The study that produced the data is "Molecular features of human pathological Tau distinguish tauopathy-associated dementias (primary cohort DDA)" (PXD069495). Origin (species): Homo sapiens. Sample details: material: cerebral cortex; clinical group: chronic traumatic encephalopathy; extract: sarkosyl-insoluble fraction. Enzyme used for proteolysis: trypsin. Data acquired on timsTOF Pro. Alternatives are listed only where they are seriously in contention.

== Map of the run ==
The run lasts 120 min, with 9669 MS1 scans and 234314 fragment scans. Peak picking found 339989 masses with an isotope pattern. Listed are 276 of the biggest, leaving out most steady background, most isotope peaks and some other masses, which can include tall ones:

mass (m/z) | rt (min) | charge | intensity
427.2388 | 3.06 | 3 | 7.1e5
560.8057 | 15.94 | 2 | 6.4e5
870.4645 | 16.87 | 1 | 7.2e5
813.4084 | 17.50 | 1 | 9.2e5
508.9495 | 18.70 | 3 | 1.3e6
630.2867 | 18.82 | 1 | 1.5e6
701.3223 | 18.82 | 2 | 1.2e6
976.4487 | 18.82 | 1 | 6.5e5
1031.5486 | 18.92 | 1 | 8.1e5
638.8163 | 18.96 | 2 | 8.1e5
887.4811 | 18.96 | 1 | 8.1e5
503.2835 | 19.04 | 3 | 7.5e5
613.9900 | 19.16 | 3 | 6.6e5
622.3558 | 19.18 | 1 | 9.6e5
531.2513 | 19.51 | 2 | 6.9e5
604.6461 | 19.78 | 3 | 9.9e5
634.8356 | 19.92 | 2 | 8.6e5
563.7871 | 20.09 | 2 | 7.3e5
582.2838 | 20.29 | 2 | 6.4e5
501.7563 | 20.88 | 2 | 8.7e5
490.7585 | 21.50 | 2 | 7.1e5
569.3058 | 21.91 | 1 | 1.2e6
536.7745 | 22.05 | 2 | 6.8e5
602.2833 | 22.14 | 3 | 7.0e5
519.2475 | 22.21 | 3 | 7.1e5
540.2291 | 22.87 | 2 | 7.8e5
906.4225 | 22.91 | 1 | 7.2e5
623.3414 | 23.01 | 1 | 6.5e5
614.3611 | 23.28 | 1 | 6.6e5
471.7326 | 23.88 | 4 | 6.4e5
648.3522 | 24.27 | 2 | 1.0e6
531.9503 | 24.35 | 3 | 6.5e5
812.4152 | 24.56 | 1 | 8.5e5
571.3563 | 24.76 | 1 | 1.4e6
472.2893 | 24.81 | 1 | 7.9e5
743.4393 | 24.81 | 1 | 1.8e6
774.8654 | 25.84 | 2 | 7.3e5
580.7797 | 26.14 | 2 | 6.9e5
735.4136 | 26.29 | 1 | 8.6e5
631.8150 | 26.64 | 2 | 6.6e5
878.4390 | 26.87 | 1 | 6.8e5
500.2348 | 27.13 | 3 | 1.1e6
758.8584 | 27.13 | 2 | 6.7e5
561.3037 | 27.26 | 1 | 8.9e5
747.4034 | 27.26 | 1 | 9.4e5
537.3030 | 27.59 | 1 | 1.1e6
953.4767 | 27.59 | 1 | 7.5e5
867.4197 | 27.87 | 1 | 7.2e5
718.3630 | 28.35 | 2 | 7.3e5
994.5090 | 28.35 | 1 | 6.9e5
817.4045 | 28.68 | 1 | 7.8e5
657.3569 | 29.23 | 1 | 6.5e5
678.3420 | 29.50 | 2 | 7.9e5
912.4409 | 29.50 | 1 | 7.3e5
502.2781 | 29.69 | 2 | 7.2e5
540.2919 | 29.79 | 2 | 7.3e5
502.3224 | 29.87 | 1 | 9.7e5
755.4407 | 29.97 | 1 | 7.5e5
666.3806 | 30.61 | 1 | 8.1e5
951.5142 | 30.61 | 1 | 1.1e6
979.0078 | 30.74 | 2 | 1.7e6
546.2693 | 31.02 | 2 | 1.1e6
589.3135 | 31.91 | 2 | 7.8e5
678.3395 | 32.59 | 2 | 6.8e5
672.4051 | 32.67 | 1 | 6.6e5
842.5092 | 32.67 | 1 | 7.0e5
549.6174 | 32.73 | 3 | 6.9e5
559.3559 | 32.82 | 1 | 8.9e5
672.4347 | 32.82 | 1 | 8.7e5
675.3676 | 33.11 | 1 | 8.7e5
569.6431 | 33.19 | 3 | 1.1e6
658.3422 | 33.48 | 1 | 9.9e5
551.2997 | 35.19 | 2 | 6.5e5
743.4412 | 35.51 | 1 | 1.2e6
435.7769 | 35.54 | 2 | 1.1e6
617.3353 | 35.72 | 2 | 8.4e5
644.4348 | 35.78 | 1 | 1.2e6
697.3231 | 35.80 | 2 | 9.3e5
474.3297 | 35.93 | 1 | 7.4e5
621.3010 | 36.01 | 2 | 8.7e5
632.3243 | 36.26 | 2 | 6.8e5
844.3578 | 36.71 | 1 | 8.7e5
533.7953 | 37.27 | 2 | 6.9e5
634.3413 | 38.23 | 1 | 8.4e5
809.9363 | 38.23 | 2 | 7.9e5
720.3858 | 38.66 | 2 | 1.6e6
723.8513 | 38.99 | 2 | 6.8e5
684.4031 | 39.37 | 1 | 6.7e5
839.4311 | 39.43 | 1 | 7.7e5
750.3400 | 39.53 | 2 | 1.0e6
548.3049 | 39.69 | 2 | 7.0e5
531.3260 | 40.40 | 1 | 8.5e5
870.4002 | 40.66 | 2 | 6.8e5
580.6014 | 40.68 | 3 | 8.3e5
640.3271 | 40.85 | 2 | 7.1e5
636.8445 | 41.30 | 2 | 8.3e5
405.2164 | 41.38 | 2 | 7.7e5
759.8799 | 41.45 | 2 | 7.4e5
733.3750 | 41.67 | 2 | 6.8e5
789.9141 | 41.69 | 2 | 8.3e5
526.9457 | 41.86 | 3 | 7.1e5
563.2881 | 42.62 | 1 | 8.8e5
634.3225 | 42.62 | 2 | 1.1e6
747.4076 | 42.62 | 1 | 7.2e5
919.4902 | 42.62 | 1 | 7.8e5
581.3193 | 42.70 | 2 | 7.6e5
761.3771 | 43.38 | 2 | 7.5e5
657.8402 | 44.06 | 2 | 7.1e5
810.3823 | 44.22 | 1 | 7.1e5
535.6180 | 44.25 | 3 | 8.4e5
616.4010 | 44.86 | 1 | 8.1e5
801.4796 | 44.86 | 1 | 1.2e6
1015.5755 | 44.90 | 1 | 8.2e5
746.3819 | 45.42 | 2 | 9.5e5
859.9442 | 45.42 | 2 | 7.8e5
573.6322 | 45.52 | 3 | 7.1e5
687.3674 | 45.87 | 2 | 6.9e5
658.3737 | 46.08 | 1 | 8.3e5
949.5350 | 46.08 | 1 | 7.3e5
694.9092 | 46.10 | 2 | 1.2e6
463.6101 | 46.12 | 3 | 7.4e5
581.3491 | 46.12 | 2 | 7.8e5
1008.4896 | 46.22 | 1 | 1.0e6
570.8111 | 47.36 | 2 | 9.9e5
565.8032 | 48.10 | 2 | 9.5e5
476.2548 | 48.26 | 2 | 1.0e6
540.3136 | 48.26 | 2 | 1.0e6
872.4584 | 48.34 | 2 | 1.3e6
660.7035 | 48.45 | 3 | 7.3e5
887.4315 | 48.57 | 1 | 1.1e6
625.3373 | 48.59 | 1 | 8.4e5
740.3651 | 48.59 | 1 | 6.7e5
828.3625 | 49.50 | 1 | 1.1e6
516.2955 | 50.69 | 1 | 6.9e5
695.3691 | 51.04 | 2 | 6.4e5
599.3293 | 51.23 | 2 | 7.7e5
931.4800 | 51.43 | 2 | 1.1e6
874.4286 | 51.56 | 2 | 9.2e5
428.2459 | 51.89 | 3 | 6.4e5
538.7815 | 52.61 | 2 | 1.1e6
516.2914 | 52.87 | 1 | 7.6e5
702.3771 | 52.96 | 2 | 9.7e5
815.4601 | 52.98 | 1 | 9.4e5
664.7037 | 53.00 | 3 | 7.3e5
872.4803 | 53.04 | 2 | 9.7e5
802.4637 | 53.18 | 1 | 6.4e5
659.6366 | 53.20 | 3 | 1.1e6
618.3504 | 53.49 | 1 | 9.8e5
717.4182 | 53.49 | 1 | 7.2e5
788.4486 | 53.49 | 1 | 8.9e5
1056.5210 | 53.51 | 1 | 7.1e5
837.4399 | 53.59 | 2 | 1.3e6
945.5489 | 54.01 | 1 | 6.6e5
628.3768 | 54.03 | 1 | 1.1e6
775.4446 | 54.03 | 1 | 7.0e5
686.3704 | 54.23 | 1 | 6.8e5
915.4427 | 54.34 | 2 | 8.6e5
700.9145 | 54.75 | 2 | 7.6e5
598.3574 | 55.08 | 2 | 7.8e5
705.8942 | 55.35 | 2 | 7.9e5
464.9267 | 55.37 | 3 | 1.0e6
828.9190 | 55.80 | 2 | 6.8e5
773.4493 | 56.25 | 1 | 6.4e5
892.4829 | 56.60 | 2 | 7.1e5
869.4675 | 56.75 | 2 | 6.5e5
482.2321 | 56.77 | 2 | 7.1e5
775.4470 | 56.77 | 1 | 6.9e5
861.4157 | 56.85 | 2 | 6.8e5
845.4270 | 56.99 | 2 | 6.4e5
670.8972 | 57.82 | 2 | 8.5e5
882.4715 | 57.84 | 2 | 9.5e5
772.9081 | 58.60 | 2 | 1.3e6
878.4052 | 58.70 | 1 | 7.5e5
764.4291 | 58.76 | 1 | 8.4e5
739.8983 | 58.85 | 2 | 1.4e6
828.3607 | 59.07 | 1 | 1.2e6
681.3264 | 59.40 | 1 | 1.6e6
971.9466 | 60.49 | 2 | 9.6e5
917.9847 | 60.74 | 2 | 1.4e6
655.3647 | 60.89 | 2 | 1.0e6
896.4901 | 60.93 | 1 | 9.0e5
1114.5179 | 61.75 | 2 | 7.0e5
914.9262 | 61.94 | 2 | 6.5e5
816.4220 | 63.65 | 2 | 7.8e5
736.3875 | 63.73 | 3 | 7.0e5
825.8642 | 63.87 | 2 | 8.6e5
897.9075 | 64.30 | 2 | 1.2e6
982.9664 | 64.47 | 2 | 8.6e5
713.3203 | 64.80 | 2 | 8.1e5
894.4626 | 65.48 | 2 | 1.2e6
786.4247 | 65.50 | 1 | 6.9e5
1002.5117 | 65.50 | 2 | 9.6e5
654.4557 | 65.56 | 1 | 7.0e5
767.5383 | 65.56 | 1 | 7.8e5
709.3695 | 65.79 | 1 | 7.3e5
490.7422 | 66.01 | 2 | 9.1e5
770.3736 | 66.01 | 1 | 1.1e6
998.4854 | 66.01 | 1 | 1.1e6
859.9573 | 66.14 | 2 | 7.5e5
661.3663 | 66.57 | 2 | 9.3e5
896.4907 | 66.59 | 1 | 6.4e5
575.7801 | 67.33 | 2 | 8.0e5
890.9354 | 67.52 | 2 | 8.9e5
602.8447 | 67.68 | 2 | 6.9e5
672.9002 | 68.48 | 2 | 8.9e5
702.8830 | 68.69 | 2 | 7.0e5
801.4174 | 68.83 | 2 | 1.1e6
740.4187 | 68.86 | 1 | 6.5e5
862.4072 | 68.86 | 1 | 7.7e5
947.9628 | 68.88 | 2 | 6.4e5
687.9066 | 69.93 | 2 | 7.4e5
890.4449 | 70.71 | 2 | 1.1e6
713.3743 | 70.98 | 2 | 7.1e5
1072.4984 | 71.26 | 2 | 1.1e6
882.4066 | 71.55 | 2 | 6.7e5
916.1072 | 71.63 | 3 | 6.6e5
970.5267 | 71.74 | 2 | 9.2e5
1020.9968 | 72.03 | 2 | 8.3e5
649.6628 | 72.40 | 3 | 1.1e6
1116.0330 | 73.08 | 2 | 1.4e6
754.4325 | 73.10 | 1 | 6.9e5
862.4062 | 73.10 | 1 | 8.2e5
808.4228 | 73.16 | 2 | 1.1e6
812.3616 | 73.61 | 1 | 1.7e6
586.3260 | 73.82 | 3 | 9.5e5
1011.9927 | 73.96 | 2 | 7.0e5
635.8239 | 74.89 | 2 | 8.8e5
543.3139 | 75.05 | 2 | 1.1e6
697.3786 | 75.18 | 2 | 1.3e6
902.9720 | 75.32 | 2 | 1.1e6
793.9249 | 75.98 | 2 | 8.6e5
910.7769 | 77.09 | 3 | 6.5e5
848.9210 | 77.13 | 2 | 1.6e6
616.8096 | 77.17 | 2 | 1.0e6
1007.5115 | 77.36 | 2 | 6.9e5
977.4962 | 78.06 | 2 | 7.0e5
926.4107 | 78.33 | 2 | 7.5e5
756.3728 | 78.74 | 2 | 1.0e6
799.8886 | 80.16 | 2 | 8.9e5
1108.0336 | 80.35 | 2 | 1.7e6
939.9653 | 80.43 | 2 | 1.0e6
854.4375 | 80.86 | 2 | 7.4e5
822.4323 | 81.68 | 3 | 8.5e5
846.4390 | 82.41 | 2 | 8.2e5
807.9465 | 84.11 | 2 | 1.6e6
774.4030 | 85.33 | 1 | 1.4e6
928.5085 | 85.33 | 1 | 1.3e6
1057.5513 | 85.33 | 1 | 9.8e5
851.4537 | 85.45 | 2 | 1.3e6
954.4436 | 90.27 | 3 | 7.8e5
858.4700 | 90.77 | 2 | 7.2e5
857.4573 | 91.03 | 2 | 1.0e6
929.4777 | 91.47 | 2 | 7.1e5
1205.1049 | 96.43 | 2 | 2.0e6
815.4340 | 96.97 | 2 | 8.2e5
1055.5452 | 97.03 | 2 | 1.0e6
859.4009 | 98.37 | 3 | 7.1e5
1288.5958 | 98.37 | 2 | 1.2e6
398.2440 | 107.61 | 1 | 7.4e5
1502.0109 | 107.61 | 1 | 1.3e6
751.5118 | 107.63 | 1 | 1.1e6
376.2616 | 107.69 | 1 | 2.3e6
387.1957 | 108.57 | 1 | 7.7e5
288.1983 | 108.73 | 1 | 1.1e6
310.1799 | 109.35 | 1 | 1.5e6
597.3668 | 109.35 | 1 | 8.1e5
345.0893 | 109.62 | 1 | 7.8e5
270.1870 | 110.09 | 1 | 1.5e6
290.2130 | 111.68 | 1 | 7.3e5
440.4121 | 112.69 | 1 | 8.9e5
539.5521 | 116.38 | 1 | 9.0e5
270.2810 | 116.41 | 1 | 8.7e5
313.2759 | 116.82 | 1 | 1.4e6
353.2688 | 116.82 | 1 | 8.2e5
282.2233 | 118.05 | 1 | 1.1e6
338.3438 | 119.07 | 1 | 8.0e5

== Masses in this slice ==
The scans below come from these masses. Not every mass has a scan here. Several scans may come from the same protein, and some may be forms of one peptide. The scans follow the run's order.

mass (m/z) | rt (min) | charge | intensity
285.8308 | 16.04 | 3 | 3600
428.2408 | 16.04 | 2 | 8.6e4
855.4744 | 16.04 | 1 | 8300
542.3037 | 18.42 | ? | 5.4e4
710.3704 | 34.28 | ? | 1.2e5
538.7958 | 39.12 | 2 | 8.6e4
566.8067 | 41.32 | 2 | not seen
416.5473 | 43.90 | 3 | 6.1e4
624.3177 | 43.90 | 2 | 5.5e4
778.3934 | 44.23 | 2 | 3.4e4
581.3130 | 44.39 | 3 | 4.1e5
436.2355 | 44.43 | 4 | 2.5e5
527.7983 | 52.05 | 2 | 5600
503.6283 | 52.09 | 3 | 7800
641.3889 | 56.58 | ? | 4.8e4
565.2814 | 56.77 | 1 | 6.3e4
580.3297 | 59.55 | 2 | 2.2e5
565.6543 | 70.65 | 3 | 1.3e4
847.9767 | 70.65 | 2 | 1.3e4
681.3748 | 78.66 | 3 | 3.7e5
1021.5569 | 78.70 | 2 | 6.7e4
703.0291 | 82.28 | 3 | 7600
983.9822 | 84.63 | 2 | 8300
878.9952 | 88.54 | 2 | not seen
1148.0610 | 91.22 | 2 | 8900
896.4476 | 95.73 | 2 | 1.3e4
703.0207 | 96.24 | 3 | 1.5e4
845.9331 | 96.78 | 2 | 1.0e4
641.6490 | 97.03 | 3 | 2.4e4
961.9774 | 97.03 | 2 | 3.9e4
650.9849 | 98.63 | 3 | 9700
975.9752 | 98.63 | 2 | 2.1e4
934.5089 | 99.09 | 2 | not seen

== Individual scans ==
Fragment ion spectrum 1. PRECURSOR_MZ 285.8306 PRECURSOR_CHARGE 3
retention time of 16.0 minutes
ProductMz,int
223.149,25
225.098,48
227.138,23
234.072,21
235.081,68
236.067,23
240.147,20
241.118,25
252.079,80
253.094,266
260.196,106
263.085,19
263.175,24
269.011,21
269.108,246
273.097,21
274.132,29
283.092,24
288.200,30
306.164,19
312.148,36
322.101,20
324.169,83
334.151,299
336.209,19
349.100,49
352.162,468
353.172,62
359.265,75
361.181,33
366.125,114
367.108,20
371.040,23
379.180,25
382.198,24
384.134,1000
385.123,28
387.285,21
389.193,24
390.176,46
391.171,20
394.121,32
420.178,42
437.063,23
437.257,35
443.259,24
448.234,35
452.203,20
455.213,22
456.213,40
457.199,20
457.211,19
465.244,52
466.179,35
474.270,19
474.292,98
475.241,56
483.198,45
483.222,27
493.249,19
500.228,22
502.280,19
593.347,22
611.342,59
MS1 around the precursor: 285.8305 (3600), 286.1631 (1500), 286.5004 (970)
ID: IMHDVIK
Confidence: 0.90
Labelled peaks:
ion	m/z
y2	260.196
y3	359.265
y4	474.292

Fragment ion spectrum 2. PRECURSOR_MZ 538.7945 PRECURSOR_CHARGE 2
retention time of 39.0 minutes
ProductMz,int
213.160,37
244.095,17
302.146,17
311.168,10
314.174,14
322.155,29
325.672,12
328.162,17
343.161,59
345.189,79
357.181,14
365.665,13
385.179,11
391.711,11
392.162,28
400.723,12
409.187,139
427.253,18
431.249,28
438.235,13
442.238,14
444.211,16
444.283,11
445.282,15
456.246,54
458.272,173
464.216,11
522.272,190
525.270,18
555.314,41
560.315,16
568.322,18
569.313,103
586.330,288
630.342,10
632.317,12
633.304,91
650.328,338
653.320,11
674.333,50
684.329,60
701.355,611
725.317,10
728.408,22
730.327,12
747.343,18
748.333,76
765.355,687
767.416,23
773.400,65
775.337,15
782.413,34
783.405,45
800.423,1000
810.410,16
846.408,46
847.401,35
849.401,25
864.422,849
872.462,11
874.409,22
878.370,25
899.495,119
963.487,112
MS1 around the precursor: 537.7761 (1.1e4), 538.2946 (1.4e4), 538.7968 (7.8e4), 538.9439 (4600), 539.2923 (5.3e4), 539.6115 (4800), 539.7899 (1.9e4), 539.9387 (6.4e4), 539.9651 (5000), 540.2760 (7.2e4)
ID: LVVDQLSM(+15.99)R
Confidence: 0.99
Labelled peaks:
ion	m/z
y2	322.155
y3	409.187
y4	522.272
y5	650.328
y5++	325.672
y6	765.355
y7	864.422
y8	963.487
b2	213.160
b4	427.253
b5	555.314
y3-CH4SO	345.189
y3-NH3	392.162
y4-CH4SO	458.272
y5-CH4SO	586.330
y5-H2O	632.317
y5-NH3	633.304
y6-CH4SO	701.355
y6-H2O	747.343
y6-NH3	748.333
y7-CH4SO	800.423
y7-H2O	846.408
y7-NH3	847.401
y8-CH4SO	899.495
DQ internal	244.095
VVD internal	314.174
VDQ internal	343.161
DQLS internal	444.211
VDQL internal	456.246

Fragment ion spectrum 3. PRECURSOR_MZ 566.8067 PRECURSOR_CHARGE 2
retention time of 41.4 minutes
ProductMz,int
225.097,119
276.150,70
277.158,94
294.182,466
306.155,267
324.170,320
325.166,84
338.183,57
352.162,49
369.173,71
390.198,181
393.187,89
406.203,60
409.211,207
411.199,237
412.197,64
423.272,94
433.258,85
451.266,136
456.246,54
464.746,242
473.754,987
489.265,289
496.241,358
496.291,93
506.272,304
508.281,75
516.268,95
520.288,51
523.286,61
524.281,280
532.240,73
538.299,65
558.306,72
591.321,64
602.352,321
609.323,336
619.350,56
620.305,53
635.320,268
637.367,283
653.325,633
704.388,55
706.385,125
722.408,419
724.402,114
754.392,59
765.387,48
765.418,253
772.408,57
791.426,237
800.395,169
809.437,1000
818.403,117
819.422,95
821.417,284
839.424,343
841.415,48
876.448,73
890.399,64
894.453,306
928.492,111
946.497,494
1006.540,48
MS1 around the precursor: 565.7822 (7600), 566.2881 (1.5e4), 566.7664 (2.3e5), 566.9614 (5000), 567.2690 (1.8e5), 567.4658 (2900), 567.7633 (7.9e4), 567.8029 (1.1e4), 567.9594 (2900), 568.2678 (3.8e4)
ID: SVHSLISDFK
Confidence: 0.99
Labelled peaks:
ion	m/z
y2	294.182
y3	409.211
y4	496.241
y5	609.323
y6	722.408
y7	809.437
y8	946.497
y8++	473.754
y9++	523.286
b3	324.170
b4	411.199
b5	524.281
b6	637.367
b7	724.402
b8	839.424
y2-NH3	277.158
y5-H2O	591.321
y6-H2O	704.388
y7-H2O	791.426
y8-H2O	928.492
y8-H2O++	464.746
b3-H2O	306.155
b4-H2O	393.187
b5-H2O	506.272
b6-H2O	619.350
b7-H2O	706.385
b8-H2O	821.417
a5	496.291
HS internal	225.097
HSL internal	338.183
HSLI internal	451.266

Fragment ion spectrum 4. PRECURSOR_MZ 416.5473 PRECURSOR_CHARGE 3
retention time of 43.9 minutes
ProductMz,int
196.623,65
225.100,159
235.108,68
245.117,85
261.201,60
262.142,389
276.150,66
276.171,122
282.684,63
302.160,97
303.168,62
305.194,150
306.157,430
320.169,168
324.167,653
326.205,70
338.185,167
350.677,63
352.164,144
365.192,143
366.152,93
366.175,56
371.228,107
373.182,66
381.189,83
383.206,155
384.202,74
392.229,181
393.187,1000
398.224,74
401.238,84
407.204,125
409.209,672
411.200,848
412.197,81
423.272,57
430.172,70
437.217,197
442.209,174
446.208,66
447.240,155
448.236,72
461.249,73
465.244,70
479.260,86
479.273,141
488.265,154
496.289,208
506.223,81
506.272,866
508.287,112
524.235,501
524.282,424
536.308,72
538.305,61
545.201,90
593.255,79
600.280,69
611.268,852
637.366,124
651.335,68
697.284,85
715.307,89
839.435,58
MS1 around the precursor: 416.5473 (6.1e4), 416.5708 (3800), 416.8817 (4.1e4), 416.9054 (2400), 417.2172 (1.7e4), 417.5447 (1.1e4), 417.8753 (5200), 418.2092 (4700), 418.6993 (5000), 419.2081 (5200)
Relative to scan 3, the neutral mass is about 115.02 Da heavier. Shared peaks include scan 3's b3, b4, b5, b6 and b8. Shifted by that mass: that scan's y2 to 409.209 (y3 here), y3 to 524.235 (y4 here), y4 to 611.268 (y5 here).
ID: SVHSLISDFKD
Confidence: 0.99
Labelled peaks:
ion	m/z
y2	262.142
y3	409.209
y4	524.235
y5	611.268
b3	324.167
b4	411.200
b5	524.282
b6	637.366
b8	839.435
y2-NH3	245.117
y4-H2O	506.223
y5-H2O	593.255
b3-H2O	306.157
b4-H2O	393.187
b5-H2O	506.272
a4	383.206
a5	496.289
HS internal	225.100
FK internal	276.171
HSL internal	338.185
SLIS internal	401.238

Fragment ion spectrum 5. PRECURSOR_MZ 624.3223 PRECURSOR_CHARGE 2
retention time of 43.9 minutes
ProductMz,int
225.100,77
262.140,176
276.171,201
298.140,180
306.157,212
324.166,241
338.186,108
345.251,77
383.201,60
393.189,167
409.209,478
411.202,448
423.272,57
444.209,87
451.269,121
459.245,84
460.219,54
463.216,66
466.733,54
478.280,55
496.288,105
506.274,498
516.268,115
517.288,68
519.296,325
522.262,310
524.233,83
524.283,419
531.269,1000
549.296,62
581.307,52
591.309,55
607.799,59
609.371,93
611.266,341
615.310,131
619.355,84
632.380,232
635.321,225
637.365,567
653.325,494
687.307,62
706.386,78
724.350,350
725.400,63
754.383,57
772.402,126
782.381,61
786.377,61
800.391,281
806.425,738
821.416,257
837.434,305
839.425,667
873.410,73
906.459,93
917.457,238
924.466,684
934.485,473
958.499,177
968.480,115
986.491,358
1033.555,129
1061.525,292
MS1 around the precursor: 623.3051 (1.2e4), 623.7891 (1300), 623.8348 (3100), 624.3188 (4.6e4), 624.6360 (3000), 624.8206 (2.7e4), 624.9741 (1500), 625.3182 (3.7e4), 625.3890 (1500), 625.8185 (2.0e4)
The same neutral mass as scan 4, at another charge and at about the same time. Shared peaks include that scan's b4, b5, b6, b8, y2, y3, y4 and y5.
ID: SVHSLISDFKD
Confidence: 0.99
Labelled peaks:
ion	m/z
y2	262.140
y3	409.209
y4	524.233
y5	611.266
y6	724.350
y7	837.434
y8	924.466
y9	1061.525
y9++	531.269
b3	324.166
b4	411.202
b5	524.283
b6	637.365
b8	839.425
b9	986.491
y8-H2O	906.459
y9-H2O++	522.262
b3-H2O	306.157
b4-H2O	393.189
b5-H2O	506.274
b6-H2O	619.355
b7-H2O	706.386
b8-H2O	821.416
b9-H2O	968.480
a4	383.201
a5	496.288
a6	609.371
a9	958.499
precursor-H2O++	615.310
FK internal	276.171
HSLI internal	451.269
ISDF internal	463.216

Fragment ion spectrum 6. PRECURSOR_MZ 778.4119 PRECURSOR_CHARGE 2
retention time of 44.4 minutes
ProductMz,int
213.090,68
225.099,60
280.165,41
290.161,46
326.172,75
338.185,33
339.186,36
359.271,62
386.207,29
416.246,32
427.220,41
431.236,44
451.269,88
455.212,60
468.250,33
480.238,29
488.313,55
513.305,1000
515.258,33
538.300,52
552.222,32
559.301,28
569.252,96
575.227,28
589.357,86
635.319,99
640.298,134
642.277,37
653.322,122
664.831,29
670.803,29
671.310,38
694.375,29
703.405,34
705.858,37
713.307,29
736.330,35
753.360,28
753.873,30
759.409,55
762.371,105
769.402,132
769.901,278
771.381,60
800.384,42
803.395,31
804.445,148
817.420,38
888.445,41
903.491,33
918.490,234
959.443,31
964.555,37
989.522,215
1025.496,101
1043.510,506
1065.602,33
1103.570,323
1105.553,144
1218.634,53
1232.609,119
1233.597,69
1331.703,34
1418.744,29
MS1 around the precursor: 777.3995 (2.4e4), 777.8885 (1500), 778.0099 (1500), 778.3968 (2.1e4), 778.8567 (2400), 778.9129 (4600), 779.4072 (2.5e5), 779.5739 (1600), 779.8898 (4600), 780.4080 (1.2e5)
ID: HSLISDFKDPPTAK
Confidence: 0.99
Labelled peaks:
ion	m/z
y4	416.246
y5	513.305
y8	903.491
y10	1105.553
y11	1218.634
y12	1331.703
y13	1418.744
b2	225.099
b3	338.185
b4	451.269
b5	538.300
b6	653.322
b7	800.384
b9	1043.510
b6-H2O	635.319
b9-H2O	1025.496
precursor-H2O++	769.402
precursor-NH3++	769.901

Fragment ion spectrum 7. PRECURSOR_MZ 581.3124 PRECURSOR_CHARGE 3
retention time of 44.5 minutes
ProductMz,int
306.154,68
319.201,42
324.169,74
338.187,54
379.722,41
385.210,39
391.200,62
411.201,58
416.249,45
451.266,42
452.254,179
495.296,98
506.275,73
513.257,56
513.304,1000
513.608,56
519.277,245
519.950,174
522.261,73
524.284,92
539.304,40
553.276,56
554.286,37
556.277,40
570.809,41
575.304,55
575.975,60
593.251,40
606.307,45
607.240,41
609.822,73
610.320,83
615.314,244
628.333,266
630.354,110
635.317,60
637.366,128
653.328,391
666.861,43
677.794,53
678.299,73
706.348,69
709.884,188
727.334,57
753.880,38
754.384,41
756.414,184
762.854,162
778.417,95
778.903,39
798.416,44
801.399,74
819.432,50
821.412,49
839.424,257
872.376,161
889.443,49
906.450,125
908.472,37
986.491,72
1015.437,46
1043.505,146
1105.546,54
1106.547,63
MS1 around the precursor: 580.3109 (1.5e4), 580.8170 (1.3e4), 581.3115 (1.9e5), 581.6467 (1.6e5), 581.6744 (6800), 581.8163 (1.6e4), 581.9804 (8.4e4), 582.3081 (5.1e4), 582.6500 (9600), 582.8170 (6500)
Compared with scan 6, this peptide measures about 186.11 Da heavier. Recurring here: scan 6's y4, y5 and y10. Moved by the same mass: scan 6's b2 to 411.201 (b4 here), b3 to 524.284 (b5 here), b4 to 637.366 (b6 here), b6 to 839.424 (b8 here), b7 to 986.491 (b9 here).
ID: SVHSLISDFKDPPTAK
Confidence: 0.99
Labelled peaks:
ion	m/z
y3	319.201
y4	416.249
y5	513.304
y6	628.333
y7	756.414
y8++	452.254
y10	1105.546
y10++	553.276
y11++	609.822
y13++	709.884
y14++	778.417
y14+++	519.277
b3	324.169
b4	411.201
b5	524.284
b6	637.366
b8	839.424
b9	986.491
b11++	615.314
b15++	798.416
y5-H2O	495.296
y6-H2O	610.320
y15-NH3++	819.432
b3-H2O	306.154
b5-H2O	506.275
b8-H2O	821.412
b11-H2O++	606.307
b14-H2O++	753.880
b14-NH3++	754.384
precursor-H2O+++	575.304
DFK internal	391.200
HSLI internal	451.266
y10 isotope	1106.547

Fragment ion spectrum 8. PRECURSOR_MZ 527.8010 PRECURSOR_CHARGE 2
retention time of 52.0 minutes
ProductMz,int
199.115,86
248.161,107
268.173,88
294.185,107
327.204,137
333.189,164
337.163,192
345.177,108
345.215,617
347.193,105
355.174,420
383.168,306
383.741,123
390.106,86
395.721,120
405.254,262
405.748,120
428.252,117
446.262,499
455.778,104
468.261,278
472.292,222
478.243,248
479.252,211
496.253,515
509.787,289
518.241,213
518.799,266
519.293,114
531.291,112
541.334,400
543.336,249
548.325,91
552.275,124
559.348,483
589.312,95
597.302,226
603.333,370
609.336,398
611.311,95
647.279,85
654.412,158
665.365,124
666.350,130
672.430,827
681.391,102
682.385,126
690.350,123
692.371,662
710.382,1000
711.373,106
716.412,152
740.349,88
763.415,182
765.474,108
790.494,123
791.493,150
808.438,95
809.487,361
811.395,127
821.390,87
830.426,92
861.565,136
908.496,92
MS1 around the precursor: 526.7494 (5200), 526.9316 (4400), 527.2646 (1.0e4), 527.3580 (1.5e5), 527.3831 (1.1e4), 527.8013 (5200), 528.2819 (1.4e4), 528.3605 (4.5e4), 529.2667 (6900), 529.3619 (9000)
ID: GSTHILTPTK
Confidence: 0.99
Labelled peaks:
ion	m/z
y2	248.161
y3	345.215
y4	446.262
y5	559.348
y6	672.430
y7	809.487
y7++	405.254
y8++	455.778
b4	383.168
b5	496.253
b6	609.336
b7	710.382
b9	908.496
y3-H2O	327.204
y4-H2O	428.252
y5-H2O	541.334
y6-H2O	654.412
b5-H2O	478.243
b7-H2O	692.371
a4	355.174
a5	468.261
precursor-H2O++	518.799
precursor-NH3++	519.293

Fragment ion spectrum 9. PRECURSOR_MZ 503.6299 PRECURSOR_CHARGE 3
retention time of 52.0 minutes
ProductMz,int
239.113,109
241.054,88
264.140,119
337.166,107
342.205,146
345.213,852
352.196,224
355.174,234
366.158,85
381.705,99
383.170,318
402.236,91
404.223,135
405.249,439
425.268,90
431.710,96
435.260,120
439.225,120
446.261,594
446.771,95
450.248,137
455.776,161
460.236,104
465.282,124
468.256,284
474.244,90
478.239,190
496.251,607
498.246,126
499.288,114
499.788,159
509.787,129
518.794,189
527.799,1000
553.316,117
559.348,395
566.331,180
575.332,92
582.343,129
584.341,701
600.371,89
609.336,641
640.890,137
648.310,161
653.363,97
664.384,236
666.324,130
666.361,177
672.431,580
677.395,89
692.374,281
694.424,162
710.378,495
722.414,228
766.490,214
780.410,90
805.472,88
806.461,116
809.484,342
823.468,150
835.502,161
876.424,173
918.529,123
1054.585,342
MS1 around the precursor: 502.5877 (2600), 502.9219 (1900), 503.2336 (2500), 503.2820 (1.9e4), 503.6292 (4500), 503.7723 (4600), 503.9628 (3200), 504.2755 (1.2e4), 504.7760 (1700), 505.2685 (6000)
Against scan 8, this peptide measures about 454.28 Da heavier. The peaks in common include that scan's y3, y4, y5, y6, y7, y7++ and y8++.
ID: EVLIGSTHILTPTK
Confidence: 0.99
Labelled peaks:
ion	m/z
y3	345.213
y4	446.261
y5	559.348
y6	672.431
y7	809.484
y7++	405.249
y8++	455.776
y9++	499.288
y10	1054.585
y10++	527.799
y11++	584.341
y12++	640.890
b3	342.205
y8-H2O++	446.771
y10-H2O++	518.794
y11-H2O++	575.332
TH internal	239.113
THI internal	352.196
GSTH internal	383.170
THIL internal	465.282

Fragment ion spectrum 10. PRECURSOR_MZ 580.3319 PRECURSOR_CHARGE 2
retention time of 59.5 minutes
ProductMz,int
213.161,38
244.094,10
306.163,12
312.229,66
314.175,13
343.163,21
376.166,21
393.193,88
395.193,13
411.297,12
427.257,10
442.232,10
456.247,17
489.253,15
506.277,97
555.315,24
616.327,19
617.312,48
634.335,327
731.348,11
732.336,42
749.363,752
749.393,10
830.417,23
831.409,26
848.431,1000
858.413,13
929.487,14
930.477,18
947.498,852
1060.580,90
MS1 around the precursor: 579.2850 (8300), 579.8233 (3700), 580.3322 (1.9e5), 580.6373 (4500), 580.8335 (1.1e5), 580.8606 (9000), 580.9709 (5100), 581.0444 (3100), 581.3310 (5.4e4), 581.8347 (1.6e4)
ID: VLVVDQLSMR
Confidence: 0.99
Labelled peaks:
ion	m/z
y2	306.163
y3	393.193
y4	506.277
y5	634.335
y6	749.363
y7	848.431
y8	947.498
y9	1060.580
b2	213.161
b3	312.229
b4	411.297
y3-NH3	376.166
y4-NH3	489.253
y5-H2O	616.327
y5-NH3	617.312
y6-H2O	731.348
y6-NH3	732.336
y7-H2O	830.417
y7-NH3	831.409
y8-H2O	929.487
y8-NH3	930.477
DQ internal	244.094
VDQ internal	343.163
LVVD internal	427.257
VVDQ internal	442.232
VDQL internal	456.247

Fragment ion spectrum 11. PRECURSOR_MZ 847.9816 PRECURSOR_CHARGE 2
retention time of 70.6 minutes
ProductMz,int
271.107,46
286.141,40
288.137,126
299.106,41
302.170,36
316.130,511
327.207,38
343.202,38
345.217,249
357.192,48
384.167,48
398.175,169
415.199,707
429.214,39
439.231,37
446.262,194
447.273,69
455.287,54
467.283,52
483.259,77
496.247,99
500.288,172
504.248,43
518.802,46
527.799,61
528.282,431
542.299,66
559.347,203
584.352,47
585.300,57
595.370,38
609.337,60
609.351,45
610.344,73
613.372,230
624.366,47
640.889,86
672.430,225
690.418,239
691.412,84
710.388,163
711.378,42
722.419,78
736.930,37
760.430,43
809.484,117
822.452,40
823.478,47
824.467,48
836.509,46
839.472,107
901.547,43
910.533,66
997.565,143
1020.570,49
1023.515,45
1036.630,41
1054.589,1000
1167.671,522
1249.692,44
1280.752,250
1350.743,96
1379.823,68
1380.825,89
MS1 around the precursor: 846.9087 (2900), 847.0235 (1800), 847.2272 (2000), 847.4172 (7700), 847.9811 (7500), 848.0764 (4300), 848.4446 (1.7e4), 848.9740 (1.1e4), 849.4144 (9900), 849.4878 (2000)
Against scan 9, the neutral mass is about 186.08 Da heavier. Recurring here: that scan's y3, y4, y5, y6, y7, y10, y10++ and y12++. Shifted by that mass: that scan's b3 to 528.282 (b4 here).
ID: WEVLIGSTHILTPTK
Confidence: 0.99
Labelled peaks:
ion	m/z
y3	345.217
y4	446.262
y5	559.347
y6	672.430
y7	809.484
y8	910.533
y9	997.565
y10	1054.589
y10++	527.799
y11	1167.671
y12	1280.752
y12++	640.889
y13	1379.823
y13++	690.418
b2	316.130
b3	415.199
b4	528.282
b9	1023.515
b11	1249.692
b12	1350.743
y3-H2O	327.207
y10-H2O++	518.802
a2	288.137
a4	500.288
precursor-NH3++	839.472
STHI internal	439.231
EVLI internal	455.287
y13 isotope	1380.825

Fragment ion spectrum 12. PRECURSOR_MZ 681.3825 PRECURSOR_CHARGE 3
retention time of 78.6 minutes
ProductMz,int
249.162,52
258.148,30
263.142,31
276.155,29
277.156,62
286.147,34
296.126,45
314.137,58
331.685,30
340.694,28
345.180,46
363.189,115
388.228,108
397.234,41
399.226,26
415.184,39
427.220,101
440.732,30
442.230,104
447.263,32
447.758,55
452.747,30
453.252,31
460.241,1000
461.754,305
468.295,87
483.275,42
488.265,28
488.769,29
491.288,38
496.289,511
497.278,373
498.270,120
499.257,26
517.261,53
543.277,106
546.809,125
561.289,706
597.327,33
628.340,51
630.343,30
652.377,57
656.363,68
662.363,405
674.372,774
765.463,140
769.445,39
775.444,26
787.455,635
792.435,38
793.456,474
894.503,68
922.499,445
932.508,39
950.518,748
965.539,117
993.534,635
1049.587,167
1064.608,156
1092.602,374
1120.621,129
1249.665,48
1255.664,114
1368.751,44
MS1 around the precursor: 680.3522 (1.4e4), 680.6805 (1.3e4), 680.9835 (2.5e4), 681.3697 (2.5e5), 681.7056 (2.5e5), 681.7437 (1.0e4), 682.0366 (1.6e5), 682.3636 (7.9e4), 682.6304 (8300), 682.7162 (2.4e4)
ID: REPLPSLEAVYLITPSEK
Confidence: 0.99
Labelled peaks:
ion	m/z
y2	276.155
y3	363.189
y4	460.241
y5	561.289
y6	674.372
y7	787.455
y8	950.518
y9	1049.587
y10	1120.621
y11	1249.665
b2	286.147
b4	496.289
b6++	340.694
b7	793.456
b7++	397.234
b8	922.499
b8++	461.754
b9	993.534
b9++	497.278
b10	1092.602
b10++	546.809
b11	1255.664
b11++	628.340
b12	1368.751
y2-H2O	258.148
y3-H2O	345.180
y4-H2O	442.230
y5-H2O	543.277
y6-H2O	656.363
y7-H2O	769.445
y8-H2O	932.508
b6-H2O	662.363
b6-H2O++	331.685
b7-H2O	775.444
b7-H2O++	388.228
b8-H2O++	452.747
b9-H2O++	488.265
a4	468.295
a7	765.463
a8	894.503
a9	965.539
a10	1064.608
YL-CO internal	249.162
YL internal	277.156
PSE-H2O internal	296.126
PSE internal	314.137
ITPS internal	399.226
TPSE internal	415.184
PSLE internal	427.220
AVYL internal	447.263
YLIT internal	491.288
PSLEAV internal	597.327
b8-H2O++ isotope	453.252
b9-H2O++ isotope	488.769

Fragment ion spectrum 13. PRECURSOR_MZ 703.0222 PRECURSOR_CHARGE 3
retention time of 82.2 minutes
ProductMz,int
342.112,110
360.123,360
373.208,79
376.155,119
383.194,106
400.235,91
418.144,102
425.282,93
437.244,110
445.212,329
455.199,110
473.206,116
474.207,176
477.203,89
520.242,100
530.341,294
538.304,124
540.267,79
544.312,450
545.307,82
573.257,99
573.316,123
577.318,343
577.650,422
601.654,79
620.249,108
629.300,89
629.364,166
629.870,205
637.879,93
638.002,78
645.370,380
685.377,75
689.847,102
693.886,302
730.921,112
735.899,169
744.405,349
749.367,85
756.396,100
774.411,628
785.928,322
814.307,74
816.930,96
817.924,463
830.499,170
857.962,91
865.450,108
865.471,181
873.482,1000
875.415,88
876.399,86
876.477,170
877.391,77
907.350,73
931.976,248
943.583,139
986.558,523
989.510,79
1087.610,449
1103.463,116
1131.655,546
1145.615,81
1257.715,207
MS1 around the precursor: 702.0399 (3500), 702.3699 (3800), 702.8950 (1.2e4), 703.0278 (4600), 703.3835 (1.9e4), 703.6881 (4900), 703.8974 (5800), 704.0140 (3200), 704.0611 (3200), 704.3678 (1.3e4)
ID: (+27.99)-MTDIMTEGITIVEDINKR
Confidence: 0.75
Next best: MT(+27.99)DIMTEGITIVEDINKR (0.10)
The site of the modification is ambiguous.
Labelled peaks for the leading candidate:
ion	m/z
y4	530.341
y5	645.370
y6	774.411
y7	873.482
y7++	437.244
y8	986.558
y9	1087.610
y9++	544.312
y11	1257.715
y11++	629.364
y12++	693.886
y13++	744.405
b5	620.249
b8	907.350
y3-NH3	400.235
y6-H2O	756.396
y12-NH3++	685.377
y13-NH3++	735.899
y15-NH3++	857.962
b10-H2O	1103.463
y11++ isotope	629.870

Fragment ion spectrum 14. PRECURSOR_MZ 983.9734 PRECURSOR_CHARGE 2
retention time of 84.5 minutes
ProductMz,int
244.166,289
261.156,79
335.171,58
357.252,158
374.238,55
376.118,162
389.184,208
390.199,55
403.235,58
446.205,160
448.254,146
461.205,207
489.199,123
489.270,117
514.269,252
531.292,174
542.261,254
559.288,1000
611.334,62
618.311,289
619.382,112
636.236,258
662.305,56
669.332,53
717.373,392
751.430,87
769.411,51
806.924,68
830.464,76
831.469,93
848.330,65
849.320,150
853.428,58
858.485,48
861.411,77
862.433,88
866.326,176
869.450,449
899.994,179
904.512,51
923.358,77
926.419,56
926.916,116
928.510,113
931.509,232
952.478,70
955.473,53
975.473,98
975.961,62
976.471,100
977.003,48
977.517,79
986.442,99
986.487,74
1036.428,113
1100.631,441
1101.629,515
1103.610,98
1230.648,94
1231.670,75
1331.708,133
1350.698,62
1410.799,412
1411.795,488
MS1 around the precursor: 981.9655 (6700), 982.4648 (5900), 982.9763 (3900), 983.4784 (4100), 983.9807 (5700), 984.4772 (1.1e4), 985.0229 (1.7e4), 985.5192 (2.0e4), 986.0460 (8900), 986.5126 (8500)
ID: (+27.99)-MTDIM(+15.99)TEGITIVEDINK
Confidence: 0.90
Labelled peaks:
ion	m/z
y2	261.156
y3	374.238
y4	489.270
y5	618.311
y6	717.373
y7	830.464
y8	931.509
y10	1101.629
y11	1230.648
y12	1331.708
b3	376.118
b4	489.199
b5	636.236
b7	866.326
b8	923.358
b9	1036.428
b7-H2O	848.330
a4	461.205
precursor-NH3++	975.473

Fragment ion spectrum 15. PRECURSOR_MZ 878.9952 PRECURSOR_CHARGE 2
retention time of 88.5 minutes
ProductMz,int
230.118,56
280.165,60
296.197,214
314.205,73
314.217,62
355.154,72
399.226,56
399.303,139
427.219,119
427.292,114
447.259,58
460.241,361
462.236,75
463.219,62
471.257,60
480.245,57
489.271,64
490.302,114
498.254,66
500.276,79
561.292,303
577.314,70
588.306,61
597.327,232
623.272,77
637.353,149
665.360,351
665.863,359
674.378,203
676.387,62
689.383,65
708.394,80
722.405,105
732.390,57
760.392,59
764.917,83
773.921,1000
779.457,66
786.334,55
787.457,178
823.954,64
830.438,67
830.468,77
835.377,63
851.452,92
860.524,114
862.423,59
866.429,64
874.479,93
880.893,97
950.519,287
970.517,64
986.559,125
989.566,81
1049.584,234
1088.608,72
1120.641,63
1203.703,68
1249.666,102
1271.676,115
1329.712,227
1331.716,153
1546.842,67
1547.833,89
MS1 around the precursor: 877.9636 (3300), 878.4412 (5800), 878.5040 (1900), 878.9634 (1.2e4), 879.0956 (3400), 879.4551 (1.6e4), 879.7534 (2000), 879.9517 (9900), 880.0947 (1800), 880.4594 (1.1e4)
Against scan 12, the neutral mass is about 285.15 Da lighter. Recurring here: that scan's y4, y5, y6, y7, y8, y9, y10 and y11. Shifted by that mass: that scan's b8 to 637.353 (b6 here), b9 to 708.394 (b7 here), b11 to 970.517 (b9 here).
ID: PLPSLEAVYLITPSEK
Confidence: 0.99
Labelled peaks:
ion	m/z
y4	460.241
y5	561.292
y6	674.378
y7	787.457
y8	950.519
y9	1049.584
y10	1120.641
y11	1249.666
y14	1546.842
y14++	773.921
y15++	830.468
b6	637.353
b7	708.394
b9	970.517
y14-H2O++	764.917
b5-H2O	490.302
ITPS internal	399.226
PSLE internal	427.219
AVYL internal	447.259
EAVY internal	463.219
PSLEA internal	498.254
PSLEAV internal	597.327
y14 isotope	1547.833

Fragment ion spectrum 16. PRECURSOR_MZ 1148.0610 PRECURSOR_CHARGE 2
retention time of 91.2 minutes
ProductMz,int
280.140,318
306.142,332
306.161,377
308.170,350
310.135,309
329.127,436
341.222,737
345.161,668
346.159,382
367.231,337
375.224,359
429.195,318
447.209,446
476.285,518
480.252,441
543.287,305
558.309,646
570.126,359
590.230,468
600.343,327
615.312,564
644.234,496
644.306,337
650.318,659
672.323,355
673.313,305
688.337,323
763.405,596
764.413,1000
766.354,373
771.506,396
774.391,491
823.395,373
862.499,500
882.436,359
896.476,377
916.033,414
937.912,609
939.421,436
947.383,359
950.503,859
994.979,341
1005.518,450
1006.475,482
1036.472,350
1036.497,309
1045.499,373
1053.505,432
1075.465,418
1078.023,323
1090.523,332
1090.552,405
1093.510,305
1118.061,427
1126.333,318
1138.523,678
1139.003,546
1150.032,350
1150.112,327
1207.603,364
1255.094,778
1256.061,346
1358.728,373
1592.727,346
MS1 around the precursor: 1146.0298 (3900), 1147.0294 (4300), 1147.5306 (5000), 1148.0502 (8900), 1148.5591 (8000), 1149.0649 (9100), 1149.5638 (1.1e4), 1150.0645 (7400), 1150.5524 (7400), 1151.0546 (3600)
ID: AAHVFFTDSC(+71.04)PDALFNELVK
Confidence: 0.60
Labelled peaks:
ion	m/z
y7	862.499
b3	280.140
b7	774.391

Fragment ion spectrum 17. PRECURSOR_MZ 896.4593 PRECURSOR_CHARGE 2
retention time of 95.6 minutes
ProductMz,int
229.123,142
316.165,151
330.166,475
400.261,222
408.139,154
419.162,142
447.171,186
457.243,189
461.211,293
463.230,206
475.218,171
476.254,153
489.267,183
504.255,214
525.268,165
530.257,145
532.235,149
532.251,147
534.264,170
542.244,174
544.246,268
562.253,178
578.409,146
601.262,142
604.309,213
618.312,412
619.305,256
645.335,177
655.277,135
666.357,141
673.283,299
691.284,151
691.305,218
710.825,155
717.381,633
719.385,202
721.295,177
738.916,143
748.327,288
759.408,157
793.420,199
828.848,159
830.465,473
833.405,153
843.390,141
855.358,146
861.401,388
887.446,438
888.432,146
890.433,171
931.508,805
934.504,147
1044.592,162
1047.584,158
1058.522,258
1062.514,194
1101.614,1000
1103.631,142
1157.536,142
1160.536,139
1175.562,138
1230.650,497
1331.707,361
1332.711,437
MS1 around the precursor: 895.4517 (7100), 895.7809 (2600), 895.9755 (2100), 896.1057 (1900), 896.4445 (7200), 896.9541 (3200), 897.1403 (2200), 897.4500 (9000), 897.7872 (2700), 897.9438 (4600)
Against scan 14, the neutral mass is about 175.03 Da lighter. Recurring here: that scan's y4, y5, y6, y7, y8, y10, y11 and y12. Shifted by that mass: that scan's b5 to 461.211 (b4 here), b7 to 691.305 (b6 here), b8 to 748.327 (b7 here), b9 to 861.401 (b8 here).
ID: TDIMTEGITIVEDINK
Confidence: 0.99
Labelled peaks:
ion	m/z
y4	489.267
y5	618.312
y6	717.381
y7	830.465
y8	931.508
y9	1044.592
y10	1101.614
y11	1230.650
y12	1331.707
y12++	666.357
b3	330.166
b4	461.211
b5	562.253
b6	691.305
b7	748.327
b8	861.401
b5-H2O	544.246
b6-H2O	673.283
b8-H2O	843.390
a8	833.405
precursor-H2O++	887.446
MTEG internal	419.162
y12 isotope	1332.711

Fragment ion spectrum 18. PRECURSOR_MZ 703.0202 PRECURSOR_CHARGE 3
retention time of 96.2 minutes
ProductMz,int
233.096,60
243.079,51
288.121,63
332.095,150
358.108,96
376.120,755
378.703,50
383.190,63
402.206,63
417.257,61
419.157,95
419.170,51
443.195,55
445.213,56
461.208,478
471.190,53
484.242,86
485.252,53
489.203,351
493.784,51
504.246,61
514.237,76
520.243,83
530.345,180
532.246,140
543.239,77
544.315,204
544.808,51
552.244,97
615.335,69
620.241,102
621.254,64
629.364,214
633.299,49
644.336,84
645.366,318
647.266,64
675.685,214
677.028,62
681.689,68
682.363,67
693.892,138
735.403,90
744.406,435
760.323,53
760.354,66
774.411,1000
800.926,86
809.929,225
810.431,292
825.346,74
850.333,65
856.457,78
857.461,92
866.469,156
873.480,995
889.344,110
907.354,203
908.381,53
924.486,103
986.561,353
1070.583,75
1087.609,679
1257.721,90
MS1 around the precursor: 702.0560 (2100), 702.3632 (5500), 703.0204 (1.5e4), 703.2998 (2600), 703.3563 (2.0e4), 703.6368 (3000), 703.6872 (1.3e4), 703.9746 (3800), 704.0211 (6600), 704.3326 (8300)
ID: (+27.99)-MTDIMTEGITIVEDINKR
Confidence: 0.80
Labelled peaks:
ion	m/z
y3	417.257
y4	530.345
y5	645.366
y6	774.411
y7	873.480
y8	986.561
y8++	493.784
y9	1087.609
y9++	544.315
y11	1257.721
y11++	629.364
y12++	693.892
y13++	744.406
y14++	809.929
y15++	866.469
b3	376.120
b4	489.203
b5	620.241
b7	850.333
b8	907.354
y6-H2O++	378.703
y7-NH3	856.457
y9-NH3	1070.583
y13-H2O++	735.403
y14-H2O++	800.926
y15-H2O++	857.461
b2-H2O	243.079
b3-H2O	358.108
b4-H2O	471.190
b8-H2O	889.344
a2	233.096
a4	461.208
TEG internal	288.121
MTEG internal	419.157
y14++ isotope	810.431

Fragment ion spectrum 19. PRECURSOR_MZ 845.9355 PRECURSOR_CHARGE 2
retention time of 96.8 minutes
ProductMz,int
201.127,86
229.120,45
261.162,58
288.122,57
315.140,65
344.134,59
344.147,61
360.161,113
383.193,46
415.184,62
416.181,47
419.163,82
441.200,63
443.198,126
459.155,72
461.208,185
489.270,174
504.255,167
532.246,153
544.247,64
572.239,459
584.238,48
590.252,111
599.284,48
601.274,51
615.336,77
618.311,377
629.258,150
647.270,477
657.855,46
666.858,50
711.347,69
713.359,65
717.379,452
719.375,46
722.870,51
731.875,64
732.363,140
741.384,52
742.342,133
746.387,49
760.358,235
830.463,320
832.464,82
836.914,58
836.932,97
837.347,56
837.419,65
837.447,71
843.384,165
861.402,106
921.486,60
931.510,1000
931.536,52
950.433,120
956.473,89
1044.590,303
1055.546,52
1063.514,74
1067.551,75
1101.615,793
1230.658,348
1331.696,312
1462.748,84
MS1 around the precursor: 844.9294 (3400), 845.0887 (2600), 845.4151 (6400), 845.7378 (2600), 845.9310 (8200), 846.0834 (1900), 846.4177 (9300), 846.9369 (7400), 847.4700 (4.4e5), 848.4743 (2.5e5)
Compared with scan 17, this peptide measures about 101.05 Da lighter. Shared peaks include scan 17's y5, y6, y7, y8, y9, y10, y11 and y12. Moved by the same mass: scan 17's b3 to 229.120 (b2 here), b4 to 360.161 (b3 here), b5 to 461.208 (b4 here), b6 to 590.252 (b5 here), b7 to 647.270 (b6 here).
ID: DIMTEGITIVEDINK
Confidence: 0.99
Labelled peaks:
ion	m/z
y4	489.270
y5	618.311
y6	717.379
y7	830.463
y8	931.510
y9	1044.590
y10	1101.615
y11	1230.658
y12	1331.696
y13	1462.748
y13++	731.875
b2	229.120
b3	360.161
b4	461.208
b5	590.252
b6	647.270
b7	760.358
b8	861.402
y13-H2O++	722.870
b4-H2O	443.198
b5-H2O	572.239
b6-H2O	629.258
b7-H2O	742.342
b8-H2O	843.384
b9-H2O	956.473
b10-H2O	1055.546
a2	201.127
a7	732.363
precursor-H2O++	836.932
precursor-NH3++	837.419
VED internal	344.147
MTEG internal	419.163

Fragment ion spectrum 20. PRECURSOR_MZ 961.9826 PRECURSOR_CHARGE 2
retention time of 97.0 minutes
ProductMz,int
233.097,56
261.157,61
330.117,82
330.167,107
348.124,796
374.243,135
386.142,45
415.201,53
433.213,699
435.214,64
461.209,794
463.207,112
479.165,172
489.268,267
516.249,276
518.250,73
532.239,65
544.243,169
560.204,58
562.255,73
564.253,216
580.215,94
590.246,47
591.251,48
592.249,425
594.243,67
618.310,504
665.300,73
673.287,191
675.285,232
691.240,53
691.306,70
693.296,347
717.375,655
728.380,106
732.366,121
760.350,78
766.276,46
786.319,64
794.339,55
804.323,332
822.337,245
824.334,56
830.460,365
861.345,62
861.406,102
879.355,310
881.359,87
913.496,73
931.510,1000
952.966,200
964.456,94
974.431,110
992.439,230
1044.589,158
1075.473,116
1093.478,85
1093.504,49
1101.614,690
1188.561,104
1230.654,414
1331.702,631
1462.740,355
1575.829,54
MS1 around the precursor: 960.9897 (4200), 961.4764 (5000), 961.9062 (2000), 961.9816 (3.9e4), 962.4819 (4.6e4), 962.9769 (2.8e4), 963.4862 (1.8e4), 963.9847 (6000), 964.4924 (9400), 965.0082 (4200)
Against scan 17, this peptide measures about 131.05 Da heavier. The peaks in common include scan 17's y5, y6, y7, y8, y9, y10, y11 and y12. Shifted by that mass: scan 17's b3 to 461.209 (b4 here), b4 to 592.249 (b5 here), b5 to 693.296 (b6 here), b6 to 822.337 (b7 here), b7 to 879.355 (b8 here).
ID: MTDIMTEGITIVEDINK
Confidence: 0.99
Labelled peaks:
ion	m/z
y2	261.157
y3	374.243
y4	489.268
y5	618.310
y6	717.375
y7	830.460
y8	931.510
y9	1044.589
y10	1101.614
y11	1230.654
y12	1331.702
y13	1462.740
y14	1575.829
b2	233.097
b3	348.124
b4	461.209
b5	592.249
b6	693.296
b7	822.337
b8	879.355
b9	992.439
b10	1093.478
y8-H2O	913.496
b3-H2O	330.117
b6-H2O	675.285
b7-H2O	804.323
b8-H2O	861.345
b9-H2O	974.431
b10-H2O	1075.473
b11-H2O	1188.561
a4	433.213
a5	564.253
a6	665.300
a7	794.339
precursor-H2O++	952.966
TDI internal	330.167

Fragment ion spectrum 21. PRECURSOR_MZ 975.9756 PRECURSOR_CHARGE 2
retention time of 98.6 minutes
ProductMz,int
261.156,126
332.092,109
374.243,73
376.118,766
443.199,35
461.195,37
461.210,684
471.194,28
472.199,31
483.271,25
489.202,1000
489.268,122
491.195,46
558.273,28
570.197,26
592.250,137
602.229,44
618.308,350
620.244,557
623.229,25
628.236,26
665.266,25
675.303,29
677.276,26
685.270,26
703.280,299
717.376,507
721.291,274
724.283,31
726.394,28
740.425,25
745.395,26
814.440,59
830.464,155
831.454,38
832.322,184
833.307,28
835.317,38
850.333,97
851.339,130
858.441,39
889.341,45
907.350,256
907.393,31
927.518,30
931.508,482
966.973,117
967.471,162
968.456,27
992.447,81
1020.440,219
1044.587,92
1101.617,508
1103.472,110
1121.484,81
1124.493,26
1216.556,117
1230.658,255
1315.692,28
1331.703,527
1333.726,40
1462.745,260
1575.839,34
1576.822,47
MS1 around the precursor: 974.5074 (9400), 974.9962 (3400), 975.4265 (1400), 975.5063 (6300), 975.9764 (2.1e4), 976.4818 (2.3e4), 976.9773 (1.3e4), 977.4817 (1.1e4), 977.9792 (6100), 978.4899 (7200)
Relative to scan 14, the neutral mass is about 16.00 Da lighter. The peaks in common include that scan's y4, y5, y6, y7, y8, y10, y11 and y12. Shifted by that mass: that scan's b5 to 620.244, b7 to 850.333, b8 to 907.350, b9 to 1020.440.
ID: (+27.99)-MTDIMTEGITIVEDINK
Confidence: 0.80
Labelled peaks:
ion	m/z
y2	261.156
y3	374.243
y4	489.268
y5	618.308
y6	717.376
y7	830.464
y8	931.508
y9	1044.587
y10	1101.617
y11	1230.658
y12	1331.703
y13	1462.745
y14	1575.839
b3	376.118
b4	489.202
b5	620.244
b6	721.291
b7	850.333
b8	907.350
b9	1020.440
b10	1121.484
b4-H2O	471.194
b5-H2O	602.229
b6-H2O	703.280
b7-H2O	832.322
b8-H2O	889.341
b10-H2O	1103.472
b11-H2O	1216.556
a4	461.210
a5	592.250
a9	992.447
precursor-H2O++	966.973
precursor-NH3++	967.471

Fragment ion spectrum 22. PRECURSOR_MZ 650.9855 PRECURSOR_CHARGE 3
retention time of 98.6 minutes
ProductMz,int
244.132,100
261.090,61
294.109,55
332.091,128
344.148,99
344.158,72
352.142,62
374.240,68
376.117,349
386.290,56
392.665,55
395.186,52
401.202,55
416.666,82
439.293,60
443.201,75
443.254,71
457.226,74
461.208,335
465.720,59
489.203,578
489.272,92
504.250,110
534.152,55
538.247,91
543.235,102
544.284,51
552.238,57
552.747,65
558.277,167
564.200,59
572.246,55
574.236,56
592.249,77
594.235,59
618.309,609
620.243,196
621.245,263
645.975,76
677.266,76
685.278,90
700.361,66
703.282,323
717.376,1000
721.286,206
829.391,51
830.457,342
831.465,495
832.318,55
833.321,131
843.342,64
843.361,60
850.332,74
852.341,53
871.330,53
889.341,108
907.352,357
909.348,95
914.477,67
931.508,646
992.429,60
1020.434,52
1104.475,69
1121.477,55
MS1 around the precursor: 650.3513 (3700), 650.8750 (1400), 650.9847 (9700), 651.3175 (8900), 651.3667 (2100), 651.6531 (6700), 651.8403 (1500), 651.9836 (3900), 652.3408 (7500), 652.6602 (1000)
Against scan 14, this peptide measures about 16.00 Da lighter. The peaks in common include that scan's b3, b4, y3, y4, y5, y6, y7 and y8. Shifted by that mass: that scan's b5 to 620.243, b7 to 850.332, b8 to 907.352, b9 to 1020.434.
ID: (+27.99)-MTDIMTEGITIVEDINK
Confidence: 0.80
Labelled peaks:
ion	m/z
y3	374.240
y4	489.272
y5	618.309
y6	717.376
y7	830.457
y8	931.508
b2	261.090
b3	376.117
b4	489.203
b5	620.243
b6	721.286
b7	850.332
b8	907.352
b9	1020.434
b10	1121.477
y2-NH3	244.132
y8-NH3	914.477
b6-H2O	703.282
b7-H2O	832.318
b8-H2O	889.341
a4	461.208
a5	592.249
VED internal	344.148
TEGI internal	401.202
IVED internal	457.226

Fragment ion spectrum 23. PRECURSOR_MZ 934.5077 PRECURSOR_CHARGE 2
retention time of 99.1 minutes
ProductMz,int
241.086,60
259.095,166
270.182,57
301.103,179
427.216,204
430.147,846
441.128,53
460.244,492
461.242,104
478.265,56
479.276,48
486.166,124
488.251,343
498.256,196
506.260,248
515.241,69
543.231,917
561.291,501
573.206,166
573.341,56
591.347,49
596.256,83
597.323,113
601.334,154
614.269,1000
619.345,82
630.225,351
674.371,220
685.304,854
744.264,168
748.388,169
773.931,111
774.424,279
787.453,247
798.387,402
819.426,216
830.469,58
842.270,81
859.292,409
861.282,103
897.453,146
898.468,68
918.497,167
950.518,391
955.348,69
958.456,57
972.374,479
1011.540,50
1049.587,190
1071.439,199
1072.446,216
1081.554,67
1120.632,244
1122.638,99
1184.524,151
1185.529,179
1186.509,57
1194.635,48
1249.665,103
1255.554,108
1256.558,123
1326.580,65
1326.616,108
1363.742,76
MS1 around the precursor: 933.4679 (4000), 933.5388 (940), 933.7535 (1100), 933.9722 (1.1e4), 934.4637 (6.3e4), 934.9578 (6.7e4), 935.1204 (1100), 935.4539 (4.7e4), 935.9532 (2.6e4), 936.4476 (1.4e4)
Compared with scan 15, the neutral mass is about 111.03 Da heavier. Recurring here: that scan's y6, y7, y8, y9, y10, y11, y14++ and y15++. Moved by the same mass: that scan's b6 to 748.388 (b7 here), b7 to 819.426 (b8 here), b9 to 1081.554 (b10 here).
ID: (-18.01)-EPLPSLEAVYLITPSEK
Confidence: 0.75
Labelled peaks:
ion	m/z
y4	460.244
y5	561.291
y6	674.371
y7	787.453
y8	950.518
y9	1049.587
y10	1120.632
y11	1249.665
y14++	773.931
y15++	830.469
b5	506.260
b6	619.345
b7	748.388
b8	819.426
b9	918.497
b10	1081.554
b11	1194.635
b5-H2O	488.251
b6-H2O	601.334
a5	478.265
a6	591.347
PSLE internal	427.216
PSLEA internal	498.256
PSLEAV internal	597.323

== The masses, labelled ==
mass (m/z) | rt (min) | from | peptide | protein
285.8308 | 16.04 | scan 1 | IMHDVIK | STXBP1
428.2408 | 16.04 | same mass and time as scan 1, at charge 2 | IMHDVIK | STXBP1
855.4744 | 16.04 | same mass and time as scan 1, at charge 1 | IMHDVIK | STXBP1
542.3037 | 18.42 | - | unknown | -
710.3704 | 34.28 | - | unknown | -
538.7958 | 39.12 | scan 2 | LVVDQLSM(+15.99)R | STXBP1
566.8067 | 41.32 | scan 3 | SVHSLISDFK | STXBP1
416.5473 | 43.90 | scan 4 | SVHSLISDFKD | STXBP1
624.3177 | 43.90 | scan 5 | SVHSLISDFKD | STXBP1
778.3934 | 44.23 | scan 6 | HSLISDFKDPPTAK | STXBP1
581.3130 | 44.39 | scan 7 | SVHSLISDFKDPPTAK | STXBP1
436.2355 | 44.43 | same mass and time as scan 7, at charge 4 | SVHSLISDFKDPPTAK | STXBP1
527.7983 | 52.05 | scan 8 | GSTHILTPTK | a variant or close relative of STXBP1
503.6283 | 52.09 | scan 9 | EVLIGSTHILTPTK | a variant or close relative of STXBP1
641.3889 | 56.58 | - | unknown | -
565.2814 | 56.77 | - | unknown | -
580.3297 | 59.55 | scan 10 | VLVVDQLSMR | STXBP1
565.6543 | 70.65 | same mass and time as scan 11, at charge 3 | WEVLIGSTHILTPTK | a variant or close relative of STXBP1
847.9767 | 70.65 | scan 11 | WEVLIGSTHILTPTK | a variant or close relative of STXBP1
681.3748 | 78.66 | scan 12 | REPLPSLEAVYLITPSEK | STXBP1
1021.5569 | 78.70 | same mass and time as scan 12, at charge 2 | REPLPSLEAVYLITPSEK | STXBP1
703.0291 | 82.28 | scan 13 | (+27.99)-MTDIMTEGITIVEDINKR (site uncertain) | STXBP1
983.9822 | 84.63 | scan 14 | (+27.99)-MTDIM(+15.99)TEGITIVEDINK | STXBP1
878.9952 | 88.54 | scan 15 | PLPSLEAVYLITPSEK | STXBP1
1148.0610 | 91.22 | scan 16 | AAHVFFTDSC(+71.04)PDALFNELVK (uncertain) | STXBP1, if the peptide is right
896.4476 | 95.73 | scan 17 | TDIMTEGITIVEDINK | STXBP1
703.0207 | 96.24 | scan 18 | (+27.99)-MTDIMTEGITIVEDINKR (uncertain) | STXBP1, if the peptide is right
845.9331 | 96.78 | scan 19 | DIMTEGITIVEDINK | STXBP1
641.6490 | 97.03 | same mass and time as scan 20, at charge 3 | MTDIMTEGITIVEDINK | STXBP1
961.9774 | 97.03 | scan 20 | MTDIMTEGITIVEDINK | STXBP1
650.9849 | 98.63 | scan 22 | (+27.99)-MTDIMTEGITIVEDINK (uncertain) | STXBP1, if the peptide is right
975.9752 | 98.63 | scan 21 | (+27.99)-MTDIMTEGITIVEDINK (uncertain) | STXBP1, if the peptide is right
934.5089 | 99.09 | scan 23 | (-18.01)-EPLPSLEAVYLITPSEK (uncertain) | STXBP1, if the peptide is right

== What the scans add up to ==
- Scans 1, 2, 3, 4, 5, 6, 7, 8, 9, 10, 11, 12, 13, 14, 15, 17, 19 and 20: 16 peptides of Syntaxin-binding protein 1 (STXBP1, P61764) or of its close relatives. Scans 16, 18, 21, 22 and 23 may belong here too.